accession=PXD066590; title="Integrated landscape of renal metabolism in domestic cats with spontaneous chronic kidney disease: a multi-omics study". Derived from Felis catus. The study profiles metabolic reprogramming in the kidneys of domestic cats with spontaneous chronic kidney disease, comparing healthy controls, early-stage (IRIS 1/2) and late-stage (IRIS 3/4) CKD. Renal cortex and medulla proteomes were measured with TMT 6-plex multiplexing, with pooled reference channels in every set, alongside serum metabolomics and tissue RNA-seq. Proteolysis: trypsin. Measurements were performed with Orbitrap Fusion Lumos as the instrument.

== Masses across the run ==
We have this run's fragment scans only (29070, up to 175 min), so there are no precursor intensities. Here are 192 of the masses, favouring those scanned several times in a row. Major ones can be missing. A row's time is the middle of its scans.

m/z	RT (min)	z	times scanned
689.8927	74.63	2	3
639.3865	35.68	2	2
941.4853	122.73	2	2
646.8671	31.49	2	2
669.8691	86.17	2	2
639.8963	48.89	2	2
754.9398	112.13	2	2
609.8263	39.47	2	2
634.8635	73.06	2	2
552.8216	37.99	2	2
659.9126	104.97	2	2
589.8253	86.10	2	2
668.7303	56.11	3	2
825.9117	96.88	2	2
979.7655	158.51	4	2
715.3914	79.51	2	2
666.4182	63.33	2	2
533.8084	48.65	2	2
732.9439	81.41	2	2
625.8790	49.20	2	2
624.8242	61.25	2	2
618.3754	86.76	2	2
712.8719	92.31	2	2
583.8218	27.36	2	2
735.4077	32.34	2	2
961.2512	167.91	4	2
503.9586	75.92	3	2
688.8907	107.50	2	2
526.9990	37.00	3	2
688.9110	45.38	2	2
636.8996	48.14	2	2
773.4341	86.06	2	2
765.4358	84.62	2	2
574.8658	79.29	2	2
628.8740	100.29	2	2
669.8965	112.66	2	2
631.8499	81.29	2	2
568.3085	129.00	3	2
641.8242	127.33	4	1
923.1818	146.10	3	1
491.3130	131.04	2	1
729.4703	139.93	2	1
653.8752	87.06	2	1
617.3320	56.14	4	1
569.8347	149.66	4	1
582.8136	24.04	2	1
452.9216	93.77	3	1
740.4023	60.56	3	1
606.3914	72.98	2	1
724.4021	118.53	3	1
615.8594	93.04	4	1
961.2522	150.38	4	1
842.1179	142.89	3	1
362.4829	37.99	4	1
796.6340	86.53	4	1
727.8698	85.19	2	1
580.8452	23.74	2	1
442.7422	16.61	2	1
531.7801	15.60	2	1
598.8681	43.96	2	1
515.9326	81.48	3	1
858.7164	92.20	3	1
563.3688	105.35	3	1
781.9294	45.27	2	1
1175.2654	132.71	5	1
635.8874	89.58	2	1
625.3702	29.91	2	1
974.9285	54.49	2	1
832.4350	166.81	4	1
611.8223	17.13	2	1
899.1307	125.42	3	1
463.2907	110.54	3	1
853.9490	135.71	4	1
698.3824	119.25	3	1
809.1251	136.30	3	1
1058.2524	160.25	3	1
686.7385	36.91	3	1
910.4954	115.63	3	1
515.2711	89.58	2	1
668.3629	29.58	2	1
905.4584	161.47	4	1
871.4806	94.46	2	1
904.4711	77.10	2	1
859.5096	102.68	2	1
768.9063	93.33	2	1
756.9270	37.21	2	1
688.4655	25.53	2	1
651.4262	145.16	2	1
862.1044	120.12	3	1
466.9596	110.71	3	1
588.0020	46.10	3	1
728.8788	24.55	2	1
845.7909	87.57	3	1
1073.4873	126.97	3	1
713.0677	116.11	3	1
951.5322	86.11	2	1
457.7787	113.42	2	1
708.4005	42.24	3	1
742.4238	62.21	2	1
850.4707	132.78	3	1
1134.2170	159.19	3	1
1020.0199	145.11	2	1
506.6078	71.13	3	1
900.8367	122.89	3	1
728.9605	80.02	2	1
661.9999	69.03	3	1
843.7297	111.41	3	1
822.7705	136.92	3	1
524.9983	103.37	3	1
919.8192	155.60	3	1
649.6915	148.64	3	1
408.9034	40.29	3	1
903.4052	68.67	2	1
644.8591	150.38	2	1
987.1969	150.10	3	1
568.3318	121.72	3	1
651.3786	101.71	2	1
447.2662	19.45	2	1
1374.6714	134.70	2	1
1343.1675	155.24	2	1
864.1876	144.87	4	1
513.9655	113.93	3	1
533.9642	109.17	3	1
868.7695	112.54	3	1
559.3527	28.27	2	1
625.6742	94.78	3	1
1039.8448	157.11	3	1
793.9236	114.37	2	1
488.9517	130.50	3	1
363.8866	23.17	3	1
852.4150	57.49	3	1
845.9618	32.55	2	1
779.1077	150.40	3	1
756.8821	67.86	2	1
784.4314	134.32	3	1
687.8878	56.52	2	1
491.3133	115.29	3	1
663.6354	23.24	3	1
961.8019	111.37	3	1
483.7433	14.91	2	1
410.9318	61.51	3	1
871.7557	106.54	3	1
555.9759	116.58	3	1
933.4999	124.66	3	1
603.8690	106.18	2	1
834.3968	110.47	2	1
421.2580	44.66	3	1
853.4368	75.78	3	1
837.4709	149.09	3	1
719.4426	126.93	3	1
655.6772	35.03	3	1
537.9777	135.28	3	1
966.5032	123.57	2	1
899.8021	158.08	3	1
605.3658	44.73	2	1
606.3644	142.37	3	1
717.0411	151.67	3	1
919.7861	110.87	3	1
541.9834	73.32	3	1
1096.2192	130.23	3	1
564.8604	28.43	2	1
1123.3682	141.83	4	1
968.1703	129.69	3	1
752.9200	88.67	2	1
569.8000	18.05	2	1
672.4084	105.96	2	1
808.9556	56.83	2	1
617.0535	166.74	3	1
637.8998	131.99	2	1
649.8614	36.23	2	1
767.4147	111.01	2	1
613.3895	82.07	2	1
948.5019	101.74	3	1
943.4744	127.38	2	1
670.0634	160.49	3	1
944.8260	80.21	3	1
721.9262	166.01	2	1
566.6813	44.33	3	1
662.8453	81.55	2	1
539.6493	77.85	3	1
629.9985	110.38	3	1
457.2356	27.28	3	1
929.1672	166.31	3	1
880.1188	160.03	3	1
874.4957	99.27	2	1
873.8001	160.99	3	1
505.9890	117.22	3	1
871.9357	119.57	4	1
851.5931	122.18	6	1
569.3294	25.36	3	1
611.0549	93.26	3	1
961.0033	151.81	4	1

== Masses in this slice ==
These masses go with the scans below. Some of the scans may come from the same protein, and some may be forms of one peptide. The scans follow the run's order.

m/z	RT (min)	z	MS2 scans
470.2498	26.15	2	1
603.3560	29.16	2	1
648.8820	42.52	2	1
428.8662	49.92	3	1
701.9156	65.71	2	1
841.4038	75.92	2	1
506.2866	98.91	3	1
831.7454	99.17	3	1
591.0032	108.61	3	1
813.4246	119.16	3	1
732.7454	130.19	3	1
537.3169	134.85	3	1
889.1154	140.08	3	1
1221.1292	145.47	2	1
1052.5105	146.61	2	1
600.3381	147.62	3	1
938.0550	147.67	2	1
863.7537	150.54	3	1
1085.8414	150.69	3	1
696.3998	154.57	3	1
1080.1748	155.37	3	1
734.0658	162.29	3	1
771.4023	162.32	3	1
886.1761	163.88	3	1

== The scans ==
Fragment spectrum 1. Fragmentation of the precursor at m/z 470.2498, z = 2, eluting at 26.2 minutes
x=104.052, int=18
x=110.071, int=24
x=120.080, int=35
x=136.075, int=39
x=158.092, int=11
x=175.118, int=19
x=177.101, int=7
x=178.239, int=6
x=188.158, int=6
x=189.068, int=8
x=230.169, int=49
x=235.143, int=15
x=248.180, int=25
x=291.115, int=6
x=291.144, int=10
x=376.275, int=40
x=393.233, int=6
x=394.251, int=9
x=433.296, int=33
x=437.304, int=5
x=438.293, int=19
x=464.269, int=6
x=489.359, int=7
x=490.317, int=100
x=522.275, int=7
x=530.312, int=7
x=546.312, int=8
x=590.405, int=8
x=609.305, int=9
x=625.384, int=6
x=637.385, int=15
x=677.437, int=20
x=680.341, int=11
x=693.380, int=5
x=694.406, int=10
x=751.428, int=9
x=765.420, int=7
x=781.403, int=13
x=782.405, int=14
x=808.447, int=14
Peptide call: MGGGFGGK[+229.1629]
Match probability: 99%
Matched peaks: y1 (376.275), y2 (433.296), y3 (490.317), y4 (637.385), y5 (694.406), y6 (751.428), y7 (808.447), b2 (189.068), Imm-M (104.052), Imm-F (120.080), whole tag (230.169)

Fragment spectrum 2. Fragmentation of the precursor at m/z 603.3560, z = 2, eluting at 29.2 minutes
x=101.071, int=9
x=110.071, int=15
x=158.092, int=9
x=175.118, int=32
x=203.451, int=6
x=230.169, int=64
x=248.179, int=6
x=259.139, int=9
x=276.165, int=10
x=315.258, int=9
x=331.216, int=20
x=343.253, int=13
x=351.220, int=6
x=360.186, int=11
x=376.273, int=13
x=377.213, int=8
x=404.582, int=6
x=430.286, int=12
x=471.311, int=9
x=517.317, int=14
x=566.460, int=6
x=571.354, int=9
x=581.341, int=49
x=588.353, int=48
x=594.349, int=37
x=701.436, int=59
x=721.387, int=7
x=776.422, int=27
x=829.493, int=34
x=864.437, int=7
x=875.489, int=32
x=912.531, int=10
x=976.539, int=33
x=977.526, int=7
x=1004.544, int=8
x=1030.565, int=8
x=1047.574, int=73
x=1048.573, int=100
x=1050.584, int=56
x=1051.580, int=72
Peptide call: [+229.1629]-TVSALQTTR
Match probability: 99%
Matched peaks: y1 (175.118), y2 (276.165), y3 (377.213), y7 (776.422), y8 (875.489), b1 (331.216), b2 (430.286), b3 (517.317), b4 (588.353), b5 (701.436), b6 (829.493), y1-17 (158.092), y2-17 (259.139), y3-17 (360.186), b7-18 (912.531), precursor-18^2 (594.349), Imm-Q (101.071), whole tag (230.169)

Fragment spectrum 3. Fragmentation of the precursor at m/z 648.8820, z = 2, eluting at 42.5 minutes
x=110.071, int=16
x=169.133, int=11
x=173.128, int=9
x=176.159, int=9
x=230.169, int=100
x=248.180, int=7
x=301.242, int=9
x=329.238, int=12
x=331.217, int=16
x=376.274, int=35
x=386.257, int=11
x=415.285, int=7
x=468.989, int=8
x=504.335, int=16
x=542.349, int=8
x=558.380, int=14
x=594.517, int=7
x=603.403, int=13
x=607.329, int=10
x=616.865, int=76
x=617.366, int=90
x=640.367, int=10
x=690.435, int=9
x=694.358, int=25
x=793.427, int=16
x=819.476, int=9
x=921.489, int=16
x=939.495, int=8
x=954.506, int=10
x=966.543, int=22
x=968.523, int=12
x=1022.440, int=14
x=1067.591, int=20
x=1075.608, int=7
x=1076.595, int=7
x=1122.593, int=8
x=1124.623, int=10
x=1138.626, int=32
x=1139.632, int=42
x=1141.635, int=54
Peptide call: [+229.1629]-TFSEVQK[+229.1629]
Match probability: 95%
Matched peaks: y1 (376.274), y2 (504.335), y3 (603.403), y5 (819.476), y6 (966.543), b1 (331.217), b4 (694.358), b5 (793.427), b6 (921.489), precursor-17^2 (640.367), whole tag (230.169)

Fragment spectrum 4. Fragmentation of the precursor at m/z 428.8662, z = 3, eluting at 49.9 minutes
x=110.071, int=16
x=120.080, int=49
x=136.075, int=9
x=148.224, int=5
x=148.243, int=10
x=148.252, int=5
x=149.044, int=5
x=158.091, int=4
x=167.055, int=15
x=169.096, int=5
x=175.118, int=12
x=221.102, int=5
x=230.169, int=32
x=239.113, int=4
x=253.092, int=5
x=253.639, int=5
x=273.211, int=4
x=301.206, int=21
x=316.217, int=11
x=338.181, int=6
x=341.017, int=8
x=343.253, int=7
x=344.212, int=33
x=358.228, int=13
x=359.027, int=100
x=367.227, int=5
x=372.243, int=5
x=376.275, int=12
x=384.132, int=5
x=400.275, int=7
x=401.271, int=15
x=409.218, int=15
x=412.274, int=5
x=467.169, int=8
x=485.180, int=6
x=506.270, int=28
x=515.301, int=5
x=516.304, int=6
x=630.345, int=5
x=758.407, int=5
Peptide call: MDHTFFPAYR
Match probability: 99%
Matched peaks: y1 (175.118), y2 (338.181), y3 (409.218), y4 (506.270), y4^2 (253.639), b3 (384.132), b4 (485.180), y1-17 (158.091), b4-18 (467.169), Imm-H (110.071), Imm-F (120.080), Imm-Y (136.075)

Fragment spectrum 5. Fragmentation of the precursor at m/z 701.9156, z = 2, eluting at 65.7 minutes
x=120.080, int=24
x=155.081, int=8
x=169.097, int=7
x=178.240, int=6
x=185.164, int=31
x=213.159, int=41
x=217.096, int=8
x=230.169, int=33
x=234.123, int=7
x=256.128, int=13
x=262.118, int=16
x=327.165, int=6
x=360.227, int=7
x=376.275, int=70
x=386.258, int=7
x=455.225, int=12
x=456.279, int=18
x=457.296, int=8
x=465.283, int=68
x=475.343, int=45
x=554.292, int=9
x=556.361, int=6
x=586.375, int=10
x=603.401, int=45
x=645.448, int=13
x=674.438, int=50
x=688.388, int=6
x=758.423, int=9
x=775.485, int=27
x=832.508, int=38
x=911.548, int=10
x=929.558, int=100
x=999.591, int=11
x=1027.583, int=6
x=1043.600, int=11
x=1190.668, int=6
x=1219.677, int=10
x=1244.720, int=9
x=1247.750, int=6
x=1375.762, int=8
Peptide call: VLFNPGTAQVK[+229.1629]
Match probability: 99%
Matched peaks: y1 (376.275), y2 (475.343), y3 (603.401), y4 (674.438), y5 (775.485), y6 (832.508), y7 (929.558), y7^2 (465.283), y8 (1043.600), y9 (1190.668), b2 (213.159), b3 (360.227), y3-17 (586.375), y7-18 (911.548), y7-18^2 (456.279), b5-17 (554.292), a2 (185.164), PG internal (155.081), FN-28 internal (234.123), PGT internal (256.128), FN internal (262.118), PGTA internal (327.165), PGTAQ internal (455.225), Imm-F (120.080), whole tag (230.169)

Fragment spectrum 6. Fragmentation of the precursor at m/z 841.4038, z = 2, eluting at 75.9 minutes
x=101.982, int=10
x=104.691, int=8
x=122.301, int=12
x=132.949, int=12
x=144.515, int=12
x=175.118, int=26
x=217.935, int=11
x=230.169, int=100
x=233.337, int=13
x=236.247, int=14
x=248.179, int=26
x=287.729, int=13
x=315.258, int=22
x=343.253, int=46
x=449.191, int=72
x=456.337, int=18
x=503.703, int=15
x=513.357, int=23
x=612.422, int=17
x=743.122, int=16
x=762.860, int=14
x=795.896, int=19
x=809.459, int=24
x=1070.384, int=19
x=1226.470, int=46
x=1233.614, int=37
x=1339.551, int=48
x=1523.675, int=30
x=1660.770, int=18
Peptide call: [+229.1629]-LLGVC[+57.0215]C[+57.0215]SVDNC[+57.0215]R
Match probability: 99%
Matched peaks: y1 (175.118), y3 (449.191), y8 (1070.384), y10 (1226.470), y11 (1339.551), b1 (343.253), b2 (456.337), b3 (513.357), b4 (612.422), b9 (1233.614), a1 (315.258), whole tag (230.169)

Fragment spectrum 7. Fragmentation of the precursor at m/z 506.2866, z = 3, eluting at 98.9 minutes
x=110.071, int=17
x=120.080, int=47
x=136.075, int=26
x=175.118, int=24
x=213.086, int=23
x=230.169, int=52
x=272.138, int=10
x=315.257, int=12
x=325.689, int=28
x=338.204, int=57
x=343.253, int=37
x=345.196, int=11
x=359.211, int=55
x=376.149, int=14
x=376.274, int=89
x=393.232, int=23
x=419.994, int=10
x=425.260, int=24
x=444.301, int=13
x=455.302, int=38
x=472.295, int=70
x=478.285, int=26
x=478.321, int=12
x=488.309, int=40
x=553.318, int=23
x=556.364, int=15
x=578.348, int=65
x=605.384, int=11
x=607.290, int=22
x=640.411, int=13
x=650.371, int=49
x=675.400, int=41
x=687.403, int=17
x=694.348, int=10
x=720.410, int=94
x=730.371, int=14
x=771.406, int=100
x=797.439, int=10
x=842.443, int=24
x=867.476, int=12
Peptide call: [+229.1629]-LYVDFPQHLR
Match probability: 99%
Matched peaks: y1 (175.118), y3 (425.260), y4 (553.318), y5 (650.371), y5^2 (325.689), y6 (797.439), b1 (343.253), b3 (605.384), b4 (720.410), b5 (867.476), b2-18 (488.309), a1 (315.257), a2 (478.321), Imm-H (110.071), Imm-F (120.080), Imm-Y (136.075), whole tag (230.169)

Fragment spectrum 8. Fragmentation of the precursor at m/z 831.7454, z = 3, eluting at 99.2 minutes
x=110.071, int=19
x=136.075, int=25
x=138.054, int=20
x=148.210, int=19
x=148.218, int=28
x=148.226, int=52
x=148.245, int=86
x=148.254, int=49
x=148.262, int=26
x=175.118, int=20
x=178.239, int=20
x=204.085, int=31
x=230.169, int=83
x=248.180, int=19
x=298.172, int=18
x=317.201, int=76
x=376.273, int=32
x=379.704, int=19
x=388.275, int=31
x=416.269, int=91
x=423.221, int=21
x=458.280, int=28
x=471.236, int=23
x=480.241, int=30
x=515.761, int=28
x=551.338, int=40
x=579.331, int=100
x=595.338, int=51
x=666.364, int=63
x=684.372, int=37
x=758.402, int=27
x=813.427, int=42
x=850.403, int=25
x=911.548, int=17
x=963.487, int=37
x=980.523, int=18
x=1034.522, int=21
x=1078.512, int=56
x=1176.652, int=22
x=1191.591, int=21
Peptide call: [+229.1629]-VEHYSNAGNTLDLSQSIMER
Match probability: 99%
Matched peaks: y1 (175.118), y7 (850.403), y8 (963.487), y9 (1078.512), y10 (1191.591), b2 (458.280), b3 (595.338), b3^2 (298.172), b4 (758.402), b4^2 (379.704), b5^2 (423.221), b6^2 (480.241), b7^2 (515.761), b6-18^2 (471.236), Imm-H (110.071), Imm-Y (136.075), whole tag (230.169)

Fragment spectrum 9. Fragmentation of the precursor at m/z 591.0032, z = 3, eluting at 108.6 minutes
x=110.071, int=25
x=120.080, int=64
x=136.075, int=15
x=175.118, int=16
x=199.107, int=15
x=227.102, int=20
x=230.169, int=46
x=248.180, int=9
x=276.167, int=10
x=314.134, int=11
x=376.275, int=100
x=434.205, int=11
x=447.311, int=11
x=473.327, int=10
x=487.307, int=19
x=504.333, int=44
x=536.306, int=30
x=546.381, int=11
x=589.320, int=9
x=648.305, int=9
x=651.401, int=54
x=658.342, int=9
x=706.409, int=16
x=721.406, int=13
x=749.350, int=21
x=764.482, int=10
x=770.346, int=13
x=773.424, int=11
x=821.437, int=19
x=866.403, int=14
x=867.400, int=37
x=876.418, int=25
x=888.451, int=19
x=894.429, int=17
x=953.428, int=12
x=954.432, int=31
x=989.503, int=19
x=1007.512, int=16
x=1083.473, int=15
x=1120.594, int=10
Peptide call: LDPTHASATLLFQK[+229.1629]
Match probability: 90%
Matched peaks: y1 (376.275), y2 (504.333), y3 (651.401), y4 (764.482), b9 (894.429), b10 (1007.512), b11 (1120.594), y2-17 (487.307), b9-18 (876.418), b10-18 (989.503), PT internal (199.107), DPT internal (314.134), Imm-H (110.071), Imm-F (120.080), whole tag (230.169)

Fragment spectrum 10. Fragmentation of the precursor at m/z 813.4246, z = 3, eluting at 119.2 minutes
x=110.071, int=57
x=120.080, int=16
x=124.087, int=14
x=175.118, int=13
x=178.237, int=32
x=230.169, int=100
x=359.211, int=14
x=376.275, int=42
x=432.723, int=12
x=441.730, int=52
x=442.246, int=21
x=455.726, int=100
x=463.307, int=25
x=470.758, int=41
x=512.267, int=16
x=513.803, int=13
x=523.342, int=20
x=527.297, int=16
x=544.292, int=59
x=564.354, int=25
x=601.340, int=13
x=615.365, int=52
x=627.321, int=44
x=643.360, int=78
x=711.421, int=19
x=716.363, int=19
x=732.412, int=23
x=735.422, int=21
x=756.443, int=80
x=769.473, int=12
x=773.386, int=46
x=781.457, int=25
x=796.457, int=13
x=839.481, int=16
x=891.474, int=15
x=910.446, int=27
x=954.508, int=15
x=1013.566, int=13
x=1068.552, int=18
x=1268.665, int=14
Peptide call: [+229.1629]-EIEN[+0.9840]GHIFTVNDQFTSK[+229.1629]
Match probability: 99%
Matched peaks: y1 (376.275), y2 (463.307), y3 (564.354), y4 (711.421), y5 (839.481), y6 (954.508), y7 (1068.552), y9 (1268.665), b1 (359.211), b3 (601.340), b4 (716.363), b5 (773.386), b6 (910.446), b6^2 (455.726), b7^2 (512.267), b9-18^2 (627.321), Imm-H (110.071), Imm-F (120.080), whole tag (230.169)

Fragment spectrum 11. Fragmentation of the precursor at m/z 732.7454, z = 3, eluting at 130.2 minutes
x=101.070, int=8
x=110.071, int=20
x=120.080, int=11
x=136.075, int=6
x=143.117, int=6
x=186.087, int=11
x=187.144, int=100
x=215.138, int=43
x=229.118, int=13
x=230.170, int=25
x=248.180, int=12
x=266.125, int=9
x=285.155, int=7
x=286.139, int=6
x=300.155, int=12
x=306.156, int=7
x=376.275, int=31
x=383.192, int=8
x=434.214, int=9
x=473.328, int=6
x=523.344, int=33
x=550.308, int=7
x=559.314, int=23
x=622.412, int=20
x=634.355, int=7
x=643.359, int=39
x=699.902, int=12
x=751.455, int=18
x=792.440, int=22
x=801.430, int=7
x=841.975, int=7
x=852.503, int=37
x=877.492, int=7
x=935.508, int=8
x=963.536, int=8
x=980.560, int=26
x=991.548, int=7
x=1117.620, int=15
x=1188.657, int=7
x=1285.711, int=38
Peptide call: TLLDAVANLPAHQTEVFK[+229.1629]
Match probability: 99%
Matched peaks: y1 (376.275), y2 (523.344), y3 (622.412), y4 (751.455), y5 (852.503), y6 (980.560), y7 (1117.620), y7^2 (559.314), y8 (1188.657), y9 (1285.711), y9^2 (643.359), y10^2 (699.902), y12^2 (792.440), y13^2 (841.975), y14^2 (877.492), y16^2 (991.548), b2 (215.138), y6-17 (963.536), y7-18^2 (550.308), y9-18^2 (634.355), a2 (187.144), AN internal (186.087), LD internal (229.118), HQ internal (266.125), VAN internal (285.155), DAV internal (286.139), LDA internal (300.155), PAH internal (306.156), PAHQ internal (434.214), Imm-Q (101.070), Imm-H (110.071), Imm-F (120.080), whole tag (230.170)

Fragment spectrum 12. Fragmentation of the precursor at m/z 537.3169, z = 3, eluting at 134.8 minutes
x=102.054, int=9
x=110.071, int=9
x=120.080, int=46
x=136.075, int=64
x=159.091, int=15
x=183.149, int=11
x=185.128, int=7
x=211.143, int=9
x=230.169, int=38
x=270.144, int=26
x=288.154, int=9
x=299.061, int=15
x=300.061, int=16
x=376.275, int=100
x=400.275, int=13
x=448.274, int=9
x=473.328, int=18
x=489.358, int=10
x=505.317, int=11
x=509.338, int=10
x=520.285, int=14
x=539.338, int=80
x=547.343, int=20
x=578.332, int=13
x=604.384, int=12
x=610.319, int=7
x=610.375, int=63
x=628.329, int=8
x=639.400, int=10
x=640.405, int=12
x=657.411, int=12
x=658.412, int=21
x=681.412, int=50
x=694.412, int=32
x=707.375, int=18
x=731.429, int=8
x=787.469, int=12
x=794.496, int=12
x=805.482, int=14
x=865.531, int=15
Peptide call: STVVSTAVALAAYK[+229.1629]
Match probability: 99%
Matched peaks: y1 (376.275), y2 (539.338), y3 (610.375), y4 (681.412), y5 (794.496), y6 (865.531), b3 (288.154), b3-18 (270.144), b7-18 (628.329), AL internal (185.128), Imm-Y (136.075), whole tag (230.169)

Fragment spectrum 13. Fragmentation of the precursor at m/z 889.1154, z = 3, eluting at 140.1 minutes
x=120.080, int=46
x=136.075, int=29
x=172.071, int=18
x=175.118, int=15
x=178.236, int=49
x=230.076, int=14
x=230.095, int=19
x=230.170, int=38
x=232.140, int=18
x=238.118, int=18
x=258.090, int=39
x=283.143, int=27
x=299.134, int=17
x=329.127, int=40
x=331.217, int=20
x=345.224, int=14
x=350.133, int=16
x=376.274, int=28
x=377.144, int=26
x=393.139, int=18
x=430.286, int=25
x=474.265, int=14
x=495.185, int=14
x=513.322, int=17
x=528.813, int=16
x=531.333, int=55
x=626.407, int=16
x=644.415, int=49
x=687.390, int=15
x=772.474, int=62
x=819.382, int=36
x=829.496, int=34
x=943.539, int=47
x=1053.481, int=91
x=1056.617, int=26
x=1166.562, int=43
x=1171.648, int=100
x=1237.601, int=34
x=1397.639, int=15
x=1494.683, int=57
Peptide call: [+229.1629]-TVTLQGNLDPC[+57.0215]ALYASEEEIGR
Match probability: 99%
Matched peaks: y1 (175.118), y2 (232.140), y3 (345.224), y4 (474.265), y7 (819.382), y9 (1053.481), y10 (1166.562), y11 (1237.601), y12 (1397.639), y13 (1494.683), b1 (331.217), b2 (430.286), b3 (531.333), b4 (644.415), b5 (772.474), b6 (829.496), b7 (943.539), b8 (1056.617), b9 (1171.648), b3-18 (513.322), b4-18 (626.407), GN internal (172.071), PC[+57.0215]-28 internal (230.095), PC[+57.0215] internal (258.090), PC[+57.0215]A internal (329.127), Imm-Y (136.075), whole tag (230.170)

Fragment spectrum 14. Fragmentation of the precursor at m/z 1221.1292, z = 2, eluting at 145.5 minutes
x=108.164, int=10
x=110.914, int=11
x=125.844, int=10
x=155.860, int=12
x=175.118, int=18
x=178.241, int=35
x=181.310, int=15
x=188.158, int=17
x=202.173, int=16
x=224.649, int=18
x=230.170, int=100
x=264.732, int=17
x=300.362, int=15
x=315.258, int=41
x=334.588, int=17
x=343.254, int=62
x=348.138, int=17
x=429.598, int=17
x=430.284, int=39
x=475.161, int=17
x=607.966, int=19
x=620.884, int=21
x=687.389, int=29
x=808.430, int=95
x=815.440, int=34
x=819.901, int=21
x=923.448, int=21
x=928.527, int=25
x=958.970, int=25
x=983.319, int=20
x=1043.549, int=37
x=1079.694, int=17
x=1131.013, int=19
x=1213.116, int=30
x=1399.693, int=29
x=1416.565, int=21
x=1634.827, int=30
Peptide call: [+229.1629]-LSQEQIDNFTLDINTAYAR
Match probability: 99%
Matched peaks: y1 (175.118), y7 (808.430), y8 (923.448), b1 (343.254), b2 (430.284), b4 (687.389), b5 (815.440), b6 (928.527), b7 (1043.549), a1 (315.258), whole tag (230.170)

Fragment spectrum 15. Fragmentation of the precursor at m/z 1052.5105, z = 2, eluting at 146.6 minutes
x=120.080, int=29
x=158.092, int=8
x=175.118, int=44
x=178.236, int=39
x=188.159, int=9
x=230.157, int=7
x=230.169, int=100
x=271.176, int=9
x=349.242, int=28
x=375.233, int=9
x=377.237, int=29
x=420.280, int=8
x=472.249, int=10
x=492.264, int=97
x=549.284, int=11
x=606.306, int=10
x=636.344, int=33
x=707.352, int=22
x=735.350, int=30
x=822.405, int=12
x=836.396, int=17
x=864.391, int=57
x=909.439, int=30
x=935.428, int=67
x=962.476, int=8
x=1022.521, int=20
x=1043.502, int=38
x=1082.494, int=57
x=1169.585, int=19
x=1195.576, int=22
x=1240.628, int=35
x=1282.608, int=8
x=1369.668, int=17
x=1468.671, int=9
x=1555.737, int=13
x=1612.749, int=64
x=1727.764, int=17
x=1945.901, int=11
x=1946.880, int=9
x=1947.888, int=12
Peptide call: [+229.1629]-FDGGEEAFISGEFNSLR
Match probability: 99%
Matched peaks: y1 (175.118), y3 (375.233), y5 (636.344), y7 (822.405), y8 (909.439), y9 (1022.521), y10 (1169.585), y11 (1240.628), y12 (1369.668), y14 (1555.737), y15 (1612.749), y16 (1727.764), b1 (377.237), b2 (492.264), b3 (549.284), b4 (606.306), b5 (735.350), b6 (864.391), b7 (935.428), b8 (1082.494), b9 (1195.576), b10 (1282.608), b12 (1468.671), y1-17 (158.092), y2-17 (271.176), y4-17 (472.249), a1 (349.242), a5 (707.352), a6 (836.396), precursor-18^2 (1043.502), Imm-F (120.080), whole tag (230.169)

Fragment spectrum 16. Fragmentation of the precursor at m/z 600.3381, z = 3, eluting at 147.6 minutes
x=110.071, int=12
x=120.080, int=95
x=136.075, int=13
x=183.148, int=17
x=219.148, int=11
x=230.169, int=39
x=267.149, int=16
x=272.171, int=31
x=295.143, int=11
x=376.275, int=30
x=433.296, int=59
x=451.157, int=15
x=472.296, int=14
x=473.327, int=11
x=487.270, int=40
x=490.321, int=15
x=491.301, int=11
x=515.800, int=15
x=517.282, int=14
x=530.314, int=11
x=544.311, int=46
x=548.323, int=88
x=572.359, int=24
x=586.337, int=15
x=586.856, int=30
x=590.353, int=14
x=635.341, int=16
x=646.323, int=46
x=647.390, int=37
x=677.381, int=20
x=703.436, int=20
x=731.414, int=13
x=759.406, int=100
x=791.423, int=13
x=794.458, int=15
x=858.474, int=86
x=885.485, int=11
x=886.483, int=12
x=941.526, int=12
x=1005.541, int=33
Peptide call: [+229.1629]-TADELVFFVN[+0.9840]GK[+229.1629]
Match probability: 99%
Matched peaks: y1 (376.275), y2 (433.296), y3 (548.323), y4 (647.390), y5 (794.458), y6 (941.526), b3 (517.282), b4 (646.323), b5 (759.406), b6 (858.474), b7 (1005.541), y3-18 (530.314), a5 (731.414), FF-28 internal (267.149), FF internal (295.143), Imm-F (120.080), whole tag (230.169)

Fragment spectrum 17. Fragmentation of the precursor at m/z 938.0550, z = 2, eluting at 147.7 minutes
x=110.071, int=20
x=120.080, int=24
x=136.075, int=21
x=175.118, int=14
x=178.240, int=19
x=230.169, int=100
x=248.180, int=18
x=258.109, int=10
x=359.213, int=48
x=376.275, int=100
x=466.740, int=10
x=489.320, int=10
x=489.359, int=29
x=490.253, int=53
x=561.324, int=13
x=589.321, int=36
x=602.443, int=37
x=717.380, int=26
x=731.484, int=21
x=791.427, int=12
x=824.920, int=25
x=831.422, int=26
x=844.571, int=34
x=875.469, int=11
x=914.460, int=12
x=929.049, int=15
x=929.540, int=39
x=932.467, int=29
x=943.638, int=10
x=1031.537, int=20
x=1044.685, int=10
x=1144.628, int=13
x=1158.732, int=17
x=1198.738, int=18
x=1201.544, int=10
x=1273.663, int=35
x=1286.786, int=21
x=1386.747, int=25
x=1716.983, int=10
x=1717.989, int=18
Peptide call: [+229.1629]-EMVQNTVLELIK[+229.1629]
Match probability: 99%
Matched peaks: y1 (376.275), y2 (489.359), y3 (602.443), y4 (731.484), y5 (844.571), y6 (943.638), y7 (1044.685), y8 (1158.732), y9 (1286.786), b1 (359.213), b2 (490.253), b3 (589.321), b4 (717.380), b5 (831.422), b6 (932.467), b7 (1031.537), b8 (1144.628), b9 (1273.663), b10 (1386.747), b6-18 (914.460), a3 (561.324), precursor-18^2 (929.049), precursor-17^2 (929.540), whole tag (230.169)

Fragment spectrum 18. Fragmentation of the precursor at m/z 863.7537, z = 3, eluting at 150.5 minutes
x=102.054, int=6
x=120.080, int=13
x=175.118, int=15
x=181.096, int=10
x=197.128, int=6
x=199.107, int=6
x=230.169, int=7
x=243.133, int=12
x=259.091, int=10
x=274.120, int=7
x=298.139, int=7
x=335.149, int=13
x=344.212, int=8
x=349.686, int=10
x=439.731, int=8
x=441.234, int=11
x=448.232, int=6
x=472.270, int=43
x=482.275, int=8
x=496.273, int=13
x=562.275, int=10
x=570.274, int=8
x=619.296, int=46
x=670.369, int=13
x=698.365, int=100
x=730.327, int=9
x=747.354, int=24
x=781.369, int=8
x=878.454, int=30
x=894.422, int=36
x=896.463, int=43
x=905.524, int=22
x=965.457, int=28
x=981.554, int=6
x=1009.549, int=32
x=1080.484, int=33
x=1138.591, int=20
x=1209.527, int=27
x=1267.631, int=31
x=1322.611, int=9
Peptide call: [+229.1629]-NQPEPTIEEIEDAFQGNLC[+57.0215]R
Match probability: 99%
Matched peaks: y1 (175.118), y2 (335.149), y3 (448.232), y4 (562.275), y5 (619.296), y6 (747.354), y7 (894.422), y8 (965.457), y9 (1080.484), y10 (1209.527), y11 (1322.611), b1 (344.212), b2 (472.270), b4 (698.365), b6 (896.463), b7 (1009.549), b8 (1138.591), b9 (1267.631), y6-17 (730.327), b6-18 (878.454), a4 (670.369), a7 (981.554), PT-18 internal (181.096), PT internal (199.107), IE internal (243.133), EE internal (259.091), LC[+57.0215] internal (274.120), EPTI internal (441.234), PTIEE internal (570.274), Imm-E (102.054), Imm-F (120.080), whole tag (230.169)

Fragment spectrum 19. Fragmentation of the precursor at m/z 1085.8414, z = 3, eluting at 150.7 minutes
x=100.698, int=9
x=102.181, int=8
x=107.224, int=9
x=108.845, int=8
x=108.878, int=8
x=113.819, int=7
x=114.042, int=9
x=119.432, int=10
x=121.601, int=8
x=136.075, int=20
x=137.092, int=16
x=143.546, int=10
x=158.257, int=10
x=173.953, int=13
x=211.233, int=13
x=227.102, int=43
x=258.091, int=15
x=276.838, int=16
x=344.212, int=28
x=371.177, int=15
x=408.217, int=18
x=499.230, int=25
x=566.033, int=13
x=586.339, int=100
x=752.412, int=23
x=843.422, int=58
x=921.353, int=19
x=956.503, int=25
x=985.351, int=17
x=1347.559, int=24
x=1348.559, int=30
Peptide call: [+229.1629]-NLEPC[+57.0215]LQIYAPEVSPDTIMEC[+57.0215]AM[+15.9949]GDR at M+1
Match probability: 35%
Not ruled out: [+229.1629]-NLEPC[+57.0215]LQIYAPEVSPDTIM[+15.9949]EC[+57.0215]AMGDR at M+1 (20%)
Positional isomers that this scan does not fully resolve.
Matched peaks for the first candidate: y8 (985.351), b1 (344.212), b3 (586.339), b5 (843.422), b6 (956.503), y8-64 (921.353), y12-64 (1347.559), PC[+57.0215]LQ internal (499.230), Imm-Y (136.075), y12-64 M+1 (1348.559)

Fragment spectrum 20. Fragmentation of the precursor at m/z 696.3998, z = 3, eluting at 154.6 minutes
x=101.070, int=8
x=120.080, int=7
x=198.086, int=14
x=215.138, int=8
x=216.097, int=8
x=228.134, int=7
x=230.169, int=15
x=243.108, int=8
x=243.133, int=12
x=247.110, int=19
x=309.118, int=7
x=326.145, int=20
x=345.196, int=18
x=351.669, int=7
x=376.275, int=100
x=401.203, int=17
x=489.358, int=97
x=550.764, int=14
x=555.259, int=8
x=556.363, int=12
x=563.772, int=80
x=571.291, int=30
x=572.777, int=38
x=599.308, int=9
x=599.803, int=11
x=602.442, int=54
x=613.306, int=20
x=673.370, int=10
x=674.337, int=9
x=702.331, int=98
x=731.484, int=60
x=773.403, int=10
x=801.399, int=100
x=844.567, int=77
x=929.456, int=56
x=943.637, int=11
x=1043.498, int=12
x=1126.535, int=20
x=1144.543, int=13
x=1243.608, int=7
Compared with scan 17, this peptide measures about 212.08 Da heavier. Recurring here: that scan's y1, y2, y3, y4, y5 and y6. Shifted by that mass: that scan's b1 to 571.291 (b3 here), b2 to 702.331 (b4 here), b3 to 801.399 (b5 here), b4 to 929.456 (b6 here), b5 to 1043.498 (b7 here).
Peptide call: [+229.1629]-DPEMVQNTVLELIK[+229.1629]
Match probability: 99%
Matched peaks: y1 (376.275), y2 (489.358), y3 (602.442), y4 (731.484), y5 (844.567), y6 (943.637), b1 (345.196), b3 (571.291), b4 (702.331), b5 (801.399), b6 (929.456), b7 (1043.498), b8 (1144.543), b9 (1243.608), b8-18 (1126.535), a4 (674.337), a5 (773.403), NT-18 internal (198.086), LE-28 internal (215.138), NT internal (216.097), VQ internal (228.134), QN internal (243.108), LE internal (243.133), Imm-Q (101.070), whole tag (230.169)

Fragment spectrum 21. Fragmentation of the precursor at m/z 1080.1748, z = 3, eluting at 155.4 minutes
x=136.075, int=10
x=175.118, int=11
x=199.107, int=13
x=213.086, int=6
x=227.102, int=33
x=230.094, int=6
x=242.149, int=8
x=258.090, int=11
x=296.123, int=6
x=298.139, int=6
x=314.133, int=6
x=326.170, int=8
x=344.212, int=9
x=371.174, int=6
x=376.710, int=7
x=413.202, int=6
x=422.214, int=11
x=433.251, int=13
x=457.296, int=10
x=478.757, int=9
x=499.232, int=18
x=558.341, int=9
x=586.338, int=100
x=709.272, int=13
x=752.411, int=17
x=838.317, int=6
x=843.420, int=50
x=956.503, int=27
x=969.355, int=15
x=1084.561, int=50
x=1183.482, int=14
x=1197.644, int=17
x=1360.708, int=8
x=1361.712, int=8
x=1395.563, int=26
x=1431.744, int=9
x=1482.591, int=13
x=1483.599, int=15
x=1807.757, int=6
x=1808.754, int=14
Peptide call: [+229.1629]-NLEPC[+57.0215]LQIYAPEVSPDTIMEC[+57.0215]AMGDR
Match probability: 99%
Matched peaks: y1 (175.118), y6 (709.272), y7 (838.317), y8 (969.355), y10 (1183.482), y12 (1395.563), y13 (1482.591), y16 (1807.757), b1 (344.212), b2 (457.296), b3 (586.338), b5 (843.420), b6 (956.503), b7 (1084.561), b8 (1197.644), b9 (1360.708), b10 (1431.744), a3 (558.341), EP-28 internal (199.107), PD internal (213.086), EP internal (227.102), PC[+57.0215]-28 internal (230.094), LQ internal (242.149), PC[+57.0215] internal (258.090), PDT-18 internal (296.123), APE internal (298.139), PDT internal (314.133), PEV internal (326.170), PC[+57.0215]L internal (371.174), PEVS internal (413.202), PC[+57.0215]LQ internal (499.232), Imm-Y (136.075), b9 M+1 (1361.712), y13 M+1 (1483.599)

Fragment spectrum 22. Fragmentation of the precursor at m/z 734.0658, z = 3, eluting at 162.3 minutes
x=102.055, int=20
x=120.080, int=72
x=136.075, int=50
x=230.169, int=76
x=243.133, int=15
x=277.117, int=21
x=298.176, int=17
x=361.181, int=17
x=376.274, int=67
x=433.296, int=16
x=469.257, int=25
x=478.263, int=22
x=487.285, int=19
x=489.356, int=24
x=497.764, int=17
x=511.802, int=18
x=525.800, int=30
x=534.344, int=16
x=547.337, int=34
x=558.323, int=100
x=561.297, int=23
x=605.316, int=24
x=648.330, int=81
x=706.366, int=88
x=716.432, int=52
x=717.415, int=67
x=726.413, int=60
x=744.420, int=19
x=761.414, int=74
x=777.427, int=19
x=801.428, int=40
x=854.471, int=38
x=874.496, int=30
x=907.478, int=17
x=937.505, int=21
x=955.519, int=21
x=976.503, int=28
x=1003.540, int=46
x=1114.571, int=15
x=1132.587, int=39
Peptide call: [+229.1629]-WAAPAQTLEEIISTVGER
Match probability: 99%
Matched peaks: y3 (361.181), y5 (561.297), y6 (648.330), y7 (761.414), y8 (874.496), y9 (1003.540), y10 (1132.587), b2 (487.285), b3 (558.323), b5 (726.413), b6 (854.471), b7 (955.519), y10-18 (1114.571), b7-18 (937.505), Imm-E (102.055), whole tag (230.169)

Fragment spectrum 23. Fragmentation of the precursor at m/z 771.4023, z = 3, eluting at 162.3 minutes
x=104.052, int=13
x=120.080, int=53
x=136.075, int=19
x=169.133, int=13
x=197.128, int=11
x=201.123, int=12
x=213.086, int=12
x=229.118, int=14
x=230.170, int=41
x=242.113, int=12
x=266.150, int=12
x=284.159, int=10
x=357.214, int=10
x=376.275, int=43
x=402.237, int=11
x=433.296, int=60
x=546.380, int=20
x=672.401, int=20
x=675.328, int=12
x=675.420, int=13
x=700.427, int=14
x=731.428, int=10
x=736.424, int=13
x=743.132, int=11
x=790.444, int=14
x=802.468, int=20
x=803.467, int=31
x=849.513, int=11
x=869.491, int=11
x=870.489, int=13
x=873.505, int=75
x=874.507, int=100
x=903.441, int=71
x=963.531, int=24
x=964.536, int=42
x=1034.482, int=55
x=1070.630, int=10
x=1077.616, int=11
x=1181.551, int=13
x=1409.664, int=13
Peptide call: [+229.1629]-LGC[+57.0215]DLDMFLDLDEIGK[+229.1629]
Match probability: 99%
Matched peaks: y1 (376.275), y2 (433.296), y3 (546.380), y4 (675.420), y5 (790.444), b4 (675.328), b6 (903.441), b7 (1034.482), b8 (1181.551), b10 (1409.664), Imm-M (104.052), Imm-F (120.080), whole tag (230.170)

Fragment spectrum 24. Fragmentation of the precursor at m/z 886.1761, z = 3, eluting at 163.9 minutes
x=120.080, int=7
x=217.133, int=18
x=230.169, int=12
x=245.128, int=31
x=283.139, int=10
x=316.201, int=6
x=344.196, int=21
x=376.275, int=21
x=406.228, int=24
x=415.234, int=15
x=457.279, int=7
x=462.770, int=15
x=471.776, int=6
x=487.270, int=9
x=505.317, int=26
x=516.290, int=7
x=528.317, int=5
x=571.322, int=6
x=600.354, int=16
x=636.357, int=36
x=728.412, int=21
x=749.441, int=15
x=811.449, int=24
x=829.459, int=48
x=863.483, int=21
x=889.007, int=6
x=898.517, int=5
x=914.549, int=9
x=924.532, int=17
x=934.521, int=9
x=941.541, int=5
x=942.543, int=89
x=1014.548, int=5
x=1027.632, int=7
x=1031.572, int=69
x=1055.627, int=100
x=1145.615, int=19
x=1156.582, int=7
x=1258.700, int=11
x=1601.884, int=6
Peptide call: [+229.1629]-EQLQTLIPFVLNPANLMEK[+229.1629]
Match probability: 99%
Matched peaks: y1 (376.275), y2 (505.317), y3 (636.357), y4 (749.441), y5 (863.483), y6 (934.521), y7 (1031.572), y7^2 (516.290), y8 (1145.615), y9 (1258.700), y12 (1601.884), b2 (487.270), b3 (600.354), b4 (728.412), b5 (829.459), b6 (942.543), b7 (1055.627), y7-17 (1014.548), b5-18 (811.449), b6-18 (924.532), a6 (914.549), a7 (1027.632), PF-28 internal (217.133), PF internal (245.128), NPA internal (283.139), PFV internal (344.196), IPFV internal (457.279), PFVLN internal (571.322), Imm-F (120.080), whole tag (230.169)

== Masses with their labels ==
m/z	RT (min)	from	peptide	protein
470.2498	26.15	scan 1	MGGGFGGK[+229.1629]	XDH
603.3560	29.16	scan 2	[+229.1629]-TVSALQTTR	XDH
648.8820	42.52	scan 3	[+229.1629]-TFSEVQK[+229.1629]	MTPAP
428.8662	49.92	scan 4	MDHTFFPAYR	XDH
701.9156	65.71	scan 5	VLFNPGTAQVK[+229.1629]	XDH
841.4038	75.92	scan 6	[+229.1629]-LLGVC[+57.0215]C[+57.0215]SVDNC[+57.0215]R	RBM47
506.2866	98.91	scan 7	[+229.1629]-LYVDFPQHLR	STAT6
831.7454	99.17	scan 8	[+229.1629]-VEHYSNAGNTLDLSQSIMER	XDH
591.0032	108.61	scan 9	LDPTHASATLLFQK[+229.1629]	XDH
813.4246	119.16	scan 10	[+229.1629]-EIEN[+0.9840]GHIFTVNDQFTSK[+229.1629]	CUL3
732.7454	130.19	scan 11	TLLDAVANLPAHQTEVFK[+229.1629]	XDH
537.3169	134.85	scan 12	STVVSTAVALAAYK[+229.1629]	a variant or close relative of XDH
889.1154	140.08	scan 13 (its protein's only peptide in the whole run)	[+229.1629]-TVTLQGNLDPC[+57.0215]ALYASEEEIGR	UROD (rests on one peptide)
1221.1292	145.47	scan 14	[+229.1629]-LSQEQIDNFTLDINTAYAR	IMMT
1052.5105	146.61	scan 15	[+229.1629]-FDGGEEAFISGEFNSLR	NADK
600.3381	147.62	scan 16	[+229.1629]-TADELVFFVN[+0.9840]GK[+229.1629]	XDH
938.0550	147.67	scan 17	[+229.1629]-EMVQNTVLELIK[+229.1629]	NADK
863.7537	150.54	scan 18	[+229.1629]-NQPEPTIEEIEDAFQGNLC[+57.0215]R	XDH
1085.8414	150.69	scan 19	[+229.1629]-NLEPC[+57.0215]LQIYAPEVSPDTIMEC[+57.0215]AM[+15.9949]GDR at M+1 (only a guess)	IFI30, if the peptide is right
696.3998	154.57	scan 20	[+229.1629]-DPEMVQNTVLELIK[+229.1629]	NADK
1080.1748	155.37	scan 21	[+229.1629]-NLEPC[+57.0215]LQIYAPEVSPDTIMEC[+57.0215]AMGDR	IFI30
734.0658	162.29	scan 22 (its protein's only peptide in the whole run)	[+229.1629]-WAAPAQTLEEIISTVGER	TNFAIP2 (rests on one peptide)
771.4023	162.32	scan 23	[+229.1629]-LGC[+57.0215]DLDMFLDLDEIGK[+229.1629]	MTPAP
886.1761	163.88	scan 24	[+229.1629]-EQLQTLIPFVLNPANLMEK[+229.1629]	ATL3

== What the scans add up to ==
- Scans 1, 2, 4, 5, 8, 9, 11, 12, 16 and 18: 10 peptides of Xanthine dehydrogenase/oxidase (XDH, Q9MYW6) or of its close relatives.
- Scans 3 and 23: 2 peptides of Mitochondrial poly(A) polymerase (MTPAP, A0ABI7XKH5). These scans cover residues 61-67 and 242-257 of its 584 residues.
- Scans 15, 17 and 20: 3 peptides of 2,4-dienoyl-CoA reductase 1 (NADK, A0ABI7YMC4). These scans cover residues 317-330 and 496-512 of its 532 residues.